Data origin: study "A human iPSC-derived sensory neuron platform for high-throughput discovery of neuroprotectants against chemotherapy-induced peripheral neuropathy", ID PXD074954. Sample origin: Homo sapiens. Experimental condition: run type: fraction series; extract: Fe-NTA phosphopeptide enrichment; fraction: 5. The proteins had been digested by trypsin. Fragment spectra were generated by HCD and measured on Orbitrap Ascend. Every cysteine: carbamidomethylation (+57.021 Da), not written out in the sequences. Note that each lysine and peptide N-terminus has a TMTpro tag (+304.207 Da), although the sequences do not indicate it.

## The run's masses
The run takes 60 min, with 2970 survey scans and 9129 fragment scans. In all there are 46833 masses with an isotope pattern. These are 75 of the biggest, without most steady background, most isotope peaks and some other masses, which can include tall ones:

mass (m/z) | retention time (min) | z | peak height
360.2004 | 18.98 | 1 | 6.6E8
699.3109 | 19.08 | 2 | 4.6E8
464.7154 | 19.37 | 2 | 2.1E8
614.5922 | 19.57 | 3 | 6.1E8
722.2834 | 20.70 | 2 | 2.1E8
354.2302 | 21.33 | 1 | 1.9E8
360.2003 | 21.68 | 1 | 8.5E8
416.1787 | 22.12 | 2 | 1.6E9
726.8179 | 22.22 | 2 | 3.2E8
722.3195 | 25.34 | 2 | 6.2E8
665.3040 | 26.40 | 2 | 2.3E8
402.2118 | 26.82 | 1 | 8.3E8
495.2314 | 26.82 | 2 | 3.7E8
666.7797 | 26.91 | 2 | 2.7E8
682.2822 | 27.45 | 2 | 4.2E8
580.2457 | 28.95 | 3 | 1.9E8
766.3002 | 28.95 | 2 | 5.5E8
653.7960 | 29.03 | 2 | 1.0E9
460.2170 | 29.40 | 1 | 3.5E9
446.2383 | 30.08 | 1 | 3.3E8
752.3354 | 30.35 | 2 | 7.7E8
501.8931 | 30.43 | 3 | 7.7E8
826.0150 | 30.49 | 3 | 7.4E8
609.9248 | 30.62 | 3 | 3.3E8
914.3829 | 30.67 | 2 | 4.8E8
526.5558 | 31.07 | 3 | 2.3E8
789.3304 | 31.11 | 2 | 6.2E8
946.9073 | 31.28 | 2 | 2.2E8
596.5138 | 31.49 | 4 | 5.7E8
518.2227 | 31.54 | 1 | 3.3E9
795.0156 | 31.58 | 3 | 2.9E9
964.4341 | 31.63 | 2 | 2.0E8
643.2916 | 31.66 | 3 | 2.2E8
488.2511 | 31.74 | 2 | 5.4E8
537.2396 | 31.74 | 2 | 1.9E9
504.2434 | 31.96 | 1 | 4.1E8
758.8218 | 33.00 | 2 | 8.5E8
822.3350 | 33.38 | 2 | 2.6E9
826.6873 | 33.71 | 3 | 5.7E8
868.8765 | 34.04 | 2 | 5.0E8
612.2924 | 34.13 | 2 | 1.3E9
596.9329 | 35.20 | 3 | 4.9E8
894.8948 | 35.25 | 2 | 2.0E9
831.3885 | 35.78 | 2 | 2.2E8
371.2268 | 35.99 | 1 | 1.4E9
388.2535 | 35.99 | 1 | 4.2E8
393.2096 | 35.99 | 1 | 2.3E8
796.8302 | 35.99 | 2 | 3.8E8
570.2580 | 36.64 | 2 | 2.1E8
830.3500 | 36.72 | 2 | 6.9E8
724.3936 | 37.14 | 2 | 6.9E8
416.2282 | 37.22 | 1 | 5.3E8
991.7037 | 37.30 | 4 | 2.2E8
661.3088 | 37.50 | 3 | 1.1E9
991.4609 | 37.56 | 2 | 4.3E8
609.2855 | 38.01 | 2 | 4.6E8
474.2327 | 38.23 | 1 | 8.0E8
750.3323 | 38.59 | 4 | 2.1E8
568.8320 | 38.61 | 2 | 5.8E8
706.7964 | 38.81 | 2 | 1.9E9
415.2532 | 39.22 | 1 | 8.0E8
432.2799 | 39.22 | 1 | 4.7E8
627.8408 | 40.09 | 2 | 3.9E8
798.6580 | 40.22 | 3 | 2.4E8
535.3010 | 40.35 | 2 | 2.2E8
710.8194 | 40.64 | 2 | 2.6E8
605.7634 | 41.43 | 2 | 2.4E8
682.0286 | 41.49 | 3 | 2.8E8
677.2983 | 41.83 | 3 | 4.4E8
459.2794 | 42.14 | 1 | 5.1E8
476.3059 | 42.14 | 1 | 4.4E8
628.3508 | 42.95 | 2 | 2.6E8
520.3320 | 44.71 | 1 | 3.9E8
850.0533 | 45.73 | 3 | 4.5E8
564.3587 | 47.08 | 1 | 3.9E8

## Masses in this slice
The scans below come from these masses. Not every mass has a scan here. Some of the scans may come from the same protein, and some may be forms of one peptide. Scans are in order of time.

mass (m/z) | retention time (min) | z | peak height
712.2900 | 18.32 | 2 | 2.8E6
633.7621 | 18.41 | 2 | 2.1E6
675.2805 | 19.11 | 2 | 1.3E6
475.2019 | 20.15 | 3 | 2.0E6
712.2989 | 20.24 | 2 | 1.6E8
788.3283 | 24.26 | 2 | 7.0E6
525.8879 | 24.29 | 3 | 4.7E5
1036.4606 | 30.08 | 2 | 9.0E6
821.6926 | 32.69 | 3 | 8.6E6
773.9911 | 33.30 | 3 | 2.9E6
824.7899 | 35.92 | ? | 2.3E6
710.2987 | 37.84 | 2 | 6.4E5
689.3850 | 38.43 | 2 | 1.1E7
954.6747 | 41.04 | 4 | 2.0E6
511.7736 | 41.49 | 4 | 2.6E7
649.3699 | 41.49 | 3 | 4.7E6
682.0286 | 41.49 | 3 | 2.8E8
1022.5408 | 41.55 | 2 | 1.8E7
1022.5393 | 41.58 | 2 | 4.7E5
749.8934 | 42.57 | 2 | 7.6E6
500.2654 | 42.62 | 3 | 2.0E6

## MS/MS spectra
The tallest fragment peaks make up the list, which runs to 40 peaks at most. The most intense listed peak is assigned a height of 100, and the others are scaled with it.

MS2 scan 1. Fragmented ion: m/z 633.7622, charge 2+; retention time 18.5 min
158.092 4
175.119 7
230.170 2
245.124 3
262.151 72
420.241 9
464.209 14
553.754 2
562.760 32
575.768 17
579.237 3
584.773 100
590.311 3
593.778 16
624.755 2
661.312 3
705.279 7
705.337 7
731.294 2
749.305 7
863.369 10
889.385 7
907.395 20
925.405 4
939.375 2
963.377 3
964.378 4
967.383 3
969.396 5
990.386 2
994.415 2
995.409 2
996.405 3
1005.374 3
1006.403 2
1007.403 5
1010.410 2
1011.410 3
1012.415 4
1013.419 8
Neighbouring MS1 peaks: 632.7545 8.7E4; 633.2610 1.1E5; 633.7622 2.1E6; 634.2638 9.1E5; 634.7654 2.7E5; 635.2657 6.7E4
Best match: DTS[+79.9663]DSDSR
Match confidence: possible
Alternative assignments: DT[+79.9663]SDSDSR (unlikely)
The site of the modification is ambiguous.
Protein: Histone-lysine N-methyltransferase NSD3 (NSD3, Q9BZ95)
Labelled peaks under the best match:
y1-NH3 158.092
y1 175.119
y2-NH3 245.124
y2 262.151
b1 420.241
y4 464.209
y5 579.237
prec-H3PO4 2+ 584.773
b3-H3PO4 590.311
prec-H2O 2+ 624.755
b4-H3PO4 705.337
y7-H3PO4 749.305
b6-H3PO4 907.395
b6 1005.374

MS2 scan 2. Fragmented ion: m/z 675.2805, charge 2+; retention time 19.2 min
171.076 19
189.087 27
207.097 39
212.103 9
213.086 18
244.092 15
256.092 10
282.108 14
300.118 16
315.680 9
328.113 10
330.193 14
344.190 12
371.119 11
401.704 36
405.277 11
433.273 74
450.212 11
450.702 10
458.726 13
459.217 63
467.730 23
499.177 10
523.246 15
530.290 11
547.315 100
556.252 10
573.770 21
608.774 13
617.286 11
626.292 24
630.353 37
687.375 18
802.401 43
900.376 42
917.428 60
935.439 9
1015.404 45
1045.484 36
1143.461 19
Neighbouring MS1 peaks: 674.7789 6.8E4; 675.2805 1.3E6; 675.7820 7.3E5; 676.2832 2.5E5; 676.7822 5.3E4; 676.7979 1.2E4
Best match: QNT[+79.9663]GDDQTS
Match confidence: confident
Protein: Golgi apparatus membrane protein TVP23 homolog B (TVP23B, Q9NYZ1)
Labelled peaks:
y2-H2O 189.087
y2 207.097
internal DQ 244.092
a1 405.277
b1 433.273
b2-NH3 530.290
b2 547.315
prec-H3PO4 2+ 626.292
b3-H3PO4 630.353
b4-H3PO4 687.375
b5-H3PO4 802.401
b5 900.376
b6-H3PO4 917.428
b6 1015.404
b7-H3PO4 1045.484
b7 1143.461

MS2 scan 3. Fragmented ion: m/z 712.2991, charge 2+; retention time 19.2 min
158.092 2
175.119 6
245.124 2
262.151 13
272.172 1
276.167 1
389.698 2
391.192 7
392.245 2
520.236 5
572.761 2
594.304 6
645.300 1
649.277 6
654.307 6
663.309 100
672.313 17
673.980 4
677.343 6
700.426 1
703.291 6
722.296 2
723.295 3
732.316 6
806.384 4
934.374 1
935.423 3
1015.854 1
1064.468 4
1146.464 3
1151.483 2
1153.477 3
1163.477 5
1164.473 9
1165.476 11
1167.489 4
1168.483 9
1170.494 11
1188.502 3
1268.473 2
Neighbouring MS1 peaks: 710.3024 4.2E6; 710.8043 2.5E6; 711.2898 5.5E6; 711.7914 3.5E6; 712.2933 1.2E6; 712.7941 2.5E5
Best match: SSDT[+79.9663]EEESR
Match confidence: confident
Protein: Serine/Arginine-related protein 53 (RSRC1, Q96IZ7)
Labelled peaks:
y1-NH3 158.092
y1 175.119
y2-NH3 245.124
y2 262.151
y3 391.192
b1 392.245
y4 520.236
b3 594.304
y5 649.277
prec-H3PO4 2+ 663.309
b4-H3PO4 677.343
prec-H2O 2+ 703.291
y6-H3PO4 732.316
b5-H3PO4 806.384
y8-H3PO4 934.374
b6-H3PO4 935.423
b7-H3PO4 1064.468

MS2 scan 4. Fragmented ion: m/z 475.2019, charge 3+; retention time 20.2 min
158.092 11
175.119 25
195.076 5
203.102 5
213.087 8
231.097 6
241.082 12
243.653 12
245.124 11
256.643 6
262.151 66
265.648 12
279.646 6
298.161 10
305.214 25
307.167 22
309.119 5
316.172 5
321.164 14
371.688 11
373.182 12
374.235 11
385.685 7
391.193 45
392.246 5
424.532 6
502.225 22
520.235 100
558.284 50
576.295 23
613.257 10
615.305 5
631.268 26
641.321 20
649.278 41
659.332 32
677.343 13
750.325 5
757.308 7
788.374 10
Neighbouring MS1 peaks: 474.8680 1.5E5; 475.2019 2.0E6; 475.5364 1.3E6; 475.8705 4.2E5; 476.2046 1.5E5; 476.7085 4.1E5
Same neutral mass as scan 3, at another charge. A modification may sit on another residue here, which would move the fragments between the two sites. The peaks in common include scan 3's b1, y1, y2, y3, y4 and y5.
Best match: SS[+79.9663]DTEEESR
Match confidence: probable
Protein: Serine/Arginine-related protein 53 (RSRC1, Q96IZ7)
Labelled peaks:
y1-NH3 158.092
y1 175.119
internal TE-CO 203.102
internal TE-H2O 213.087
internal TE 231.097
y2-NH3 245.124
y2 262.151
tag ion 305.214
y3-H2O 373.182
y3 391.193
b1 392.246
y4-H2O 502.225
y4 520.235
b3-H3PO4 576.295
y5-H2O 631.268
y5 649.278
b4-H3PO4 677.343
y6 750.325
b4-H2O 757.308

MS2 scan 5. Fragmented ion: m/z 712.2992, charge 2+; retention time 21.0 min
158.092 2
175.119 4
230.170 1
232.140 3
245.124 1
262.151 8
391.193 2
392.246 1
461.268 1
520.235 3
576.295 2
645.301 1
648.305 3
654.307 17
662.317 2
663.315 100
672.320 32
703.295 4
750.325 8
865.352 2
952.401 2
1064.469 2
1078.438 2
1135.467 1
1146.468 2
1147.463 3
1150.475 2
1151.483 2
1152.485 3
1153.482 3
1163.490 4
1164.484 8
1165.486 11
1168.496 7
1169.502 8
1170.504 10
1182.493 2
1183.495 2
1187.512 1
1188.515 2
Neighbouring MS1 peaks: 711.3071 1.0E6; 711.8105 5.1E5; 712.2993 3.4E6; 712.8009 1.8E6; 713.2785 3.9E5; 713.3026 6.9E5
Same neutral mass as scan 4, in a different charge state. The peaks in common include scan 4's b1, y1, y2, y3, y4 and y6.
Best match: SS[+79.9663]DTEEESR
Match confidence: probable
Alternative assignments: S[+79.9663]SDTEEESR (unlikely)
The site of the modification is ambiguous.
Protein: Serine/Arginine-related protein 53 (RSRC1, Q96IZ7)
Labelled peaks under the best match:
y1-NH3 158.092
y1 175.119
y2-NH3 245.124
y2 262.151
y3 391.193
b1 392.246
b2-H3PO4 461.268
y4 520.235
b3-H3PO4 576.295
prec-H3PO4 2+ 663.315
prec-H2O 2+ 703.295
y6 750.325
y7 865.352
b7-H3PO4 1064.469

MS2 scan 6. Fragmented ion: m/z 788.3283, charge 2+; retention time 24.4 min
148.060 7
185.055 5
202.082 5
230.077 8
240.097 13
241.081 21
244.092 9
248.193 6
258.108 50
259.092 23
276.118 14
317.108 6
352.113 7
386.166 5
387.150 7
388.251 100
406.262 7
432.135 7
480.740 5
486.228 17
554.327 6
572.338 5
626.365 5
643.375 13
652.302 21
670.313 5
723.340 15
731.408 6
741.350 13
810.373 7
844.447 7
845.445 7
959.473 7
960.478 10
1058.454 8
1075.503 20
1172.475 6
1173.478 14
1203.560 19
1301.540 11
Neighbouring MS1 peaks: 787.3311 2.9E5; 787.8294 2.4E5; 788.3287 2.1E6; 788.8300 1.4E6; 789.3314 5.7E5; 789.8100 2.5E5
Best match: T[+79.9663]PSASNDDQQE
Match confidence: confident
Protein: Small glutamine-rich tetratricopeptide repeat-containing protein alpha (SGTA, O43765)
Labelled peaks:
y1 148.060
internal SN 202.082
internal ND 230.077
internal DQ 244.092
y2-H2O 258.108
y2-NH3 259.092
y2 276.118
internal SND 317.108
y3-H2O 386.166
y3-NH3 387.150
internal SNDD 432.135
b1 486.228
b3-H3PO4 572.338
b4-H3PO4 643.375
b3-H2O 652.302
b3 670.313
b4-H2O 723.340
b4 741.350
b5-H2O 810.373
b6-H3PO4 844.447
b6-H3PO4 isotope 845.445
b7-H3PO4 959.473
b8 1172.475

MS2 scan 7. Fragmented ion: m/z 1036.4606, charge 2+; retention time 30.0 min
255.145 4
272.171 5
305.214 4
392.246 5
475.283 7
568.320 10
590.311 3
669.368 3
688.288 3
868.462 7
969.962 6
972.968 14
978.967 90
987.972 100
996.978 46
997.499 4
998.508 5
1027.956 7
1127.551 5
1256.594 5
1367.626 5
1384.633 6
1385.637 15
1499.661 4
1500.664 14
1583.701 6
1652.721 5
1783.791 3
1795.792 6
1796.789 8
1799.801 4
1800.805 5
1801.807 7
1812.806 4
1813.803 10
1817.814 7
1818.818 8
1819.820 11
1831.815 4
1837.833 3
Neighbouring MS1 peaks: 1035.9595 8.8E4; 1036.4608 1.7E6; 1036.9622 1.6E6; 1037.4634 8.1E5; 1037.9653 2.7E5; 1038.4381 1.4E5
Best match: ST[+79.9663]DEEEEAQTPQAPR
Match confidence: probable
Alternative assignments: S[+79.9663]TDEEEEAQTPQAPR (unlikely)
The site of the modification is ambiguous.
Protein: REST corepressor 3 (RCOR3, Q9P2K3)
Labelled peaks under the best match:
y2-NH3 255.145
y2 272.171
tag ion 305.214
b1 392.246
b2-H3PO4 475.283
y5 568.320
b3-H3PO4 590.311
y6 669.368
b3 688.288
y8 868.462
y9 997.499
y9 isotope 998.508
prec-NH3 2+ 1027.956
y12 1384.633
y13 1499.661

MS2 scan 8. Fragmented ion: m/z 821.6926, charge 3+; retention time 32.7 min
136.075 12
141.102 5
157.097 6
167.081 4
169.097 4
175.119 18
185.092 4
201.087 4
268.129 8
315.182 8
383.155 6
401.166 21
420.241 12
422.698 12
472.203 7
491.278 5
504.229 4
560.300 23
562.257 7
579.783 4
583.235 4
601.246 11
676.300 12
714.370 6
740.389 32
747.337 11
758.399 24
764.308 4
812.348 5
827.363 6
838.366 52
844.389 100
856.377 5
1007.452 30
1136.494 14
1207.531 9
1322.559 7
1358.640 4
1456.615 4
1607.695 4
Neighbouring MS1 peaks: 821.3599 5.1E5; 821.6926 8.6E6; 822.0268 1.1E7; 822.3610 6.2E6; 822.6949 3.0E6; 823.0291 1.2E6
Best match: DAS[+79.9663]PTPSTDAEYPANGSGADR
Match confidence: confident
Protein: Cytoplasmic protein NCK2 (NCK2, O43639)
Labelled peaks:
Y immonium 136.075
internal PA-CO 141.102
internal PS-CO 157.097
internal PS-H2O 167.081
internal PA 169.097
y1 175.119
internal PS 185.092
internal AE 201.087
internal PSTD 401.166
b1 420.241
y9 2+ 422.698
internal PSTDA 472.203
b2 491.278
y10 2+ 504.229
b3-H3PO4 560.300
y6 562.257
internal PSTDAE 601.246
y7 676.300
y8 747.337
b5-H3PO4 758.399
y9-NH3 827.363
b5-H2O 838.366
y9 844.389
b5 856.377
y10 1007.452
y11 1136.494
y12 1207.531
y13 1322.559
b11-H3PO4 1358.640
b11 1456.615
y16 1607.695

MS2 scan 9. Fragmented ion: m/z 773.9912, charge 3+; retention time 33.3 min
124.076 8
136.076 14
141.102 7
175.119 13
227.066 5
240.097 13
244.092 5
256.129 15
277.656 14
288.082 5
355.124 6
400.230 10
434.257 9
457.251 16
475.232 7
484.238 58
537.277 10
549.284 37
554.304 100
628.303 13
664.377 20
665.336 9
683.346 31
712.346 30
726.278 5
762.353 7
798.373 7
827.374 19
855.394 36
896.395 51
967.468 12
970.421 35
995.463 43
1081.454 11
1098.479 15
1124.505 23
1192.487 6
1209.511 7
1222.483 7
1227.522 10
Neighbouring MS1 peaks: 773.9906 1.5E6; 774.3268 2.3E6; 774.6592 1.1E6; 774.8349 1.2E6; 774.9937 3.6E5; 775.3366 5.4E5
Best match: EDYDS[+79.9663]VEQDGDEPGPQR
Match confidence: confident
Protein: RNA-binding protein 8A (RBM8A, Q9Y5S9)
Labelled peaks:
Y immonium 136.076
y1 175.119
internal QD 244.092
y5 2+ 277.656
internal DGD 288.082
y3 400.230
b1 434.257
y4 457.251
y5-NH3 537.277
b2 549.284
y5 554.304
y6-H2O 665.336
y6 683.346
b3 712.346
y7 798.373
b4 827.374
y8 855.394
b5-H3PO4 896.395
y9 970.421
b6-H3PO4 995.463
y10-NH3 1081.454
y10 1098.479
b7-H3PO4 1124.505
y11-H2O 1209.511
b7 1222.483
y11 1227.522

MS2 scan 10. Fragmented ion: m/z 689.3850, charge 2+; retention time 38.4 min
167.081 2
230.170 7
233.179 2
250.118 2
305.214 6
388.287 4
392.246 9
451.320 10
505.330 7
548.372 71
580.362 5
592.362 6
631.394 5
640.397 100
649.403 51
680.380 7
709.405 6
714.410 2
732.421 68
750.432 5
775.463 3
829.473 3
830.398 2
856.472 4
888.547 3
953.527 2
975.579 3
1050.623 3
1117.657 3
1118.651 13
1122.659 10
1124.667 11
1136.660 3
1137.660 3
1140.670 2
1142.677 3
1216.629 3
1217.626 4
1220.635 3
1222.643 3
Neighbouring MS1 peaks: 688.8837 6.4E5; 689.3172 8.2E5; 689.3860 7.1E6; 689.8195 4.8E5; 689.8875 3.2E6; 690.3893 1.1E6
Best match: SLSGT[+79.9663]PK
Match confidence: confident
Protein: Protein KIBRA (WWC1, Q8IX03)
Labelled peaks:
tag ion 305.214
b1 392.246
y1 451.320
b2 505.330
y2 548.372
b3 592.362
prec-H3PO4 2+ 640.397
prec-H2O 2+ 680.380
b5-H3PO4 732.421
y5-H3PO4 775.463
b6-H3PO4 829.473
b5 830.398
y6-H3PO4 888.547

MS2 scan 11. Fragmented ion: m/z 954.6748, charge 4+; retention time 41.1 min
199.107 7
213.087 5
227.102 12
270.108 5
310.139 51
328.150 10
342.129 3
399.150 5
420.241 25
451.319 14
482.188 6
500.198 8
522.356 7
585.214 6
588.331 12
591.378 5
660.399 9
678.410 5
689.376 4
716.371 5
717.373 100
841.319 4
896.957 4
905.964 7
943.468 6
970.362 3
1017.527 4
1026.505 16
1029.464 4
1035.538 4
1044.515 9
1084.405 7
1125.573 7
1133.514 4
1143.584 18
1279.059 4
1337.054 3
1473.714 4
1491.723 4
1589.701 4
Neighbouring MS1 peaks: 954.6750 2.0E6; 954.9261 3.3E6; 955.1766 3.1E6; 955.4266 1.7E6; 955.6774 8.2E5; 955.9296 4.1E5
Best match: DPAEPETVPDGETPEDENPTEEGADNSS[+79.9663]AK
Match confidence: likely
Alternative assignments: DPAEPETVPDGETPEDENPTEEGADNS[+79.9663]SAK (unlikely)
The site of the modification is ambiguous.
Protein: Probable RNA-binding protein 19 (RBM19, Q9Y4C8)
Labelled peaks under the best match:
internal TP 199.107
internal PD 213.087
internal EP 227.102
internal PDG 270.108
internal PET-H2O 310.139
internal PET 328.150
internal PED 342.129
internal PDGE 399.150
b1 420.241
y1 451.319
internal PDGET 500.198
y2 522.356
internal PEDEN 585.214
b3 588.331
y3-H3PO4 591.378
y4-H3PO4 678.410
a4 689.376
b4 717.373
b6 943.468
b7-H2O 1026.505
y8-H3PO4 1035.538
b7 1044.515
b8-H2O 1125.573
y8 1133.514
b8 1143.584
y22 2+ 1337.054
y12-H3PO4 1491.723
y12 1589.701

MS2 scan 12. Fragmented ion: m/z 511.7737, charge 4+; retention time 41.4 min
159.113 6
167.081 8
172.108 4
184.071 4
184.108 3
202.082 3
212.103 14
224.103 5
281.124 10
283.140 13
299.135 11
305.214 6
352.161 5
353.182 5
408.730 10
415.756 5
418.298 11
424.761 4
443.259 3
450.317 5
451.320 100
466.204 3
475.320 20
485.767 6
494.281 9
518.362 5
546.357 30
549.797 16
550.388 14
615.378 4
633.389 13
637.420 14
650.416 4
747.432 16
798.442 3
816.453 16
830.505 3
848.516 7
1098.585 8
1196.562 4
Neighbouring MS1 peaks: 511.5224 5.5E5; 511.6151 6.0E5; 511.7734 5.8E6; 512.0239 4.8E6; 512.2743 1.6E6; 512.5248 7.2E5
Best match: LGASNS[+79.9663]PGQPNSVK
Match confidence: confident
Protein: RNA-binding protein 25 (RBM25, P49756)
Labelled peaks:
internal SN-H2O 184.071
internal PN-CO 184.108
internal SN 202.082
internal PN 212.103
internal PNS-H2O 281.124
internal PGQ 283.140
internal PNS 299.135
tag ion 305.214
y5-H2O 2+ 415.756
b1 418.298
y5 2+ 424.761
y1 451.320
b2 475.320
a3 518.362
b3 546.357
y2 550.388
b4-H2O 615.378
b4 633.389
y3 637.420
b5 747.432
b6-H3PO4 816.453
y5-H2O 830.505
y5 848.516
b9-H3PO4 1098.585
b9 1196.562

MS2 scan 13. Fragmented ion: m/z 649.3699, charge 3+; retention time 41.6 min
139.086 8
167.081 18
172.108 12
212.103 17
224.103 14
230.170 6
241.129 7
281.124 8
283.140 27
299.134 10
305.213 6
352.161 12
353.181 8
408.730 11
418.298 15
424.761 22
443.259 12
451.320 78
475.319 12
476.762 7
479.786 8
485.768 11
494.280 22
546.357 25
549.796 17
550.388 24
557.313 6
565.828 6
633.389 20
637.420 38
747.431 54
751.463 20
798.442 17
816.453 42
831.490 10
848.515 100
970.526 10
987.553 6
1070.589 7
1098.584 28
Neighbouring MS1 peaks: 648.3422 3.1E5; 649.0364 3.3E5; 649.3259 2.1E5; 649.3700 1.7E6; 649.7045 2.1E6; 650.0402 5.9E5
Relative to scan 12, the neutral mass is about 97.98 Da lighter. Recurring here: that scan's b3, b4, b5, y1, y2, y3, y5 and y5 2+. Shifted by that mass: scan 12's b9 to 1098.584.
Best match: LGASNS[-18.0106]PGQPNSVK
Match confidence: probable
Protein: RNA-binding protein 25 (RBM25, P49756)
Labelled peaks:
internal S[-18.0106]P-CO 139.086
internal S[-18.0106]P 167.081
internal PN 212.103
internal S[-18.0106]PG 224.103
internal NS[-18.0106]P 281.124
internal PGQ 283.140
internal PNS 299.134
tag ion 305.213
internal S[-18.0106]PGQ 352.161
b1 418.298
y5 2+ 424.761
y1 451.320
b2 475.319
y6-H2O 2+ 479.786
b3 546.357
y2 550.388
y8-NH3 2+ 557.313
y8 2+ 565.828
b4 633.389
y3 637.420
b5 747.431
y4 751.463
b6-H2O 798.442
b6 816.453
y5-NH3 831.490
y5 848.515
b8 970.526
a9 1070.589
b9 1098.584

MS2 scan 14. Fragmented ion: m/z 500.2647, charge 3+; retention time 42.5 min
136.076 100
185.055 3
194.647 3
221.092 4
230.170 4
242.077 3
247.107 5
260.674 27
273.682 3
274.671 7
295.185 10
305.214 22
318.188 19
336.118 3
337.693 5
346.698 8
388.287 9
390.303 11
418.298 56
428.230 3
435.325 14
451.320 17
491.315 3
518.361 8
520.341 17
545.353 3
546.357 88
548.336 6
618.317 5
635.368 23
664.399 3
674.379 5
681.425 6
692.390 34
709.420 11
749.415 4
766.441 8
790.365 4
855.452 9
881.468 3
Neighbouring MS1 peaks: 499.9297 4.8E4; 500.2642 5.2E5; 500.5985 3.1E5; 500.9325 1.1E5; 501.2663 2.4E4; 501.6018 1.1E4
Best match: LQYGDS[+79.9663]K
Match confidence: confident
Protein: Cytoplasmic dynein 2 intermediate chain 1 (DYNC2I1, Q8WVS4)
Labelled peaks:
Y immonium 136.076
internal YG 221.092
y2-H3PO4 2+ 260.674
tag ion 305.214
y3-H3PO4 2+ 318.188
internal YGD 336.118
y4-H3PO4 2+ 346.698
a1 390.303
b1 418.298
y5-H3PO4 2+ 428.230
y1 451.320
a2 518.361
y2-H3PO4 520.341
b2 546.357
y2 618.317
y3-H3PO4 635.368
a3 681.425
b3-NH3 692.390
b3 709.420
b4-NH3 749.415
b4 766.441
y4 790.365
y5-H3PO4 855.452
b5 881.468

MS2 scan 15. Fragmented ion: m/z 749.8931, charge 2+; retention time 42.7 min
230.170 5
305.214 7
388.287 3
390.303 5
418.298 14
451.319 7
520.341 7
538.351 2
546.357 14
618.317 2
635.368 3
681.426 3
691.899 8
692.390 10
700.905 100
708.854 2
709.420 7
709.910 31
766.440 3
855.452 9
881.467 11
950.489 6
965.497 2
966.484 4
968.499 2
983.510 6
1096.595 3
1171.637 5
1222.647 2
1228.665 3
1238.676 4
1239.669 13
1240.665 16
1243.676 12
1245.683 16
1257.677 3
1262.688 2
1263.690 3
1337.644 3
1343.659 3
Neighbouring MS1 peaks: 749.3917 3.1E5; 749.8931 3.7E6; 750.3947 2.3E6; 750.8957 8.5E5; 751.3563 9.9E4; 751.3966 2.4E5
The same neutral mass as scan 14, in a different charge state and at about the same time. Recurring here: scan 14's b1, b2, b3, b4, b5, y1 and y2.
Best match: LQYGDS[+79.9663]K
Match confidence: confident
Protein: Cytoplasmic dynein 2 intermediate chain 1 (DYNC2I1, Q8WVS4)
Labelled peaks:
tag ion 305.214
a1 390.303
b1 418.298
y1 451.319
y2-H3PO4 520.341
b2 546.357
y2 618.317
y3-H3PO4 635.368
a3 681.426
b3-NH3 692.390
prec-H3PO4 2+ 700.905
b3 709.420
b4 766.440
y5-H3PO4 855.452
b5 881.467
b6-H3PO4 950.489
y6-H3PO4 983.510

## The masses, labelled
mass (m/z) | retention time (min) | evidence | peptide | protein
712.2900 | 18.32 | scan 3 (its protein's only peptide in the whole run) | SSDT[+79.9663]EEESR | RSRC1 (rests on one peptide)
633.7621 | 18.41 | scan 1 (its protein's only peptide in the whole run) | DTS[+79.9663]DSDSR (site uncertain) | NSD3 (rests on one peptide)
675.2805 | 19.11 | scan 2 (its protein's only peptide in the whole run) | QNT[+79.9663]GDDQTS | TVP23B (rests on one peptide)
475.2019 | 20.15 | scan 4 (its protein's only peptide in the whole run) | SS[+79.9663]DTEEESR | RSRC1 (rests on one peptide)
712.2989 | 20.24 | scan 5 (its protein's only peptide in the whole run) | SS[+79.9663]DTEEESR (site uncertain) | RSRC1 (rests on one peptide)
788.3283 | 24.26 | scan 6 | T[+79.9663]PSASNDDQQE | SGTA
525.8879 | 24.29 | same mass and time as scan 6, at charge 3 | T[+79.9663]PSASNDDQQE | SGTA
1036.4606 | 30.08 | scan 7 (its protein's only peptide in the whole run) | ST[+79.9663]DEEEEAQTPQAPR (site uncertain) | RCOR3 (rests on one peptide)
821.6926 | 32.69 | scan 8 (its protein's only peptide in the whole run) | DAS[+79.9663]PTPSTDAEYPANGSGADR | NCK2 (rests on one peptide)
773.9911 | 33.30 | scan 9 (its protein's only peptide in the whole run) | EDYDS[+79.9663]VEQDGDEPGPQR | RBM8A (rests on one peptide)
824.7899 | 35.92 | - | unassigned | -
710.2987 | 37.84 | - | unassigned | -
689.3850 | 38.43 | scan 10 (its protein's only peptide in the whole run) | SLSGT[+79.9663]PK | WWC1 (rests on one peptide)
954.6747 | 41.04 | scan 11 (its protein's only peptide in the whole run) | DPAEPETVPDGETPEDENPTEEGADNSS[+79.9663]AK (site uncertain) | RBM19 (rests on one peptide)
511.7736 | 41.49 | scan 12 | LGASNS[+79.9663]PGQPNSVK | RBM25
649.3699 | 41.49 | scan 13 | LGASNS[-18.0106]PGQPNSVK | RBM25
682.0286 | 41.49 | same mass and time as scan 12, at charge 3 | LGASNS[+79.9663]PGQPNSVK | RBM25
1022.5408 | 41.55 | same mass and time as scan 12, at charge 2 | LGASNS[+79.9663]PGQPNSVK | RBM25
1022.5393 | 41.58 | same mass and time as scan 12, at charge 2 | LGASNS[+79.9663]PGQPNSVK | RBM25
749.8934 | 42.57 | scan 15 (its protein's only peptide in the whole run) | LQYGDS[+79.9663]K | DYNC2I1 (rests on one peptide)
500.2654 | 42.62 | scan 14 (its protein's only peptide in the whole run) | LQYGDS[+79.9663]K | DYNC2I1 (rests on one peptide)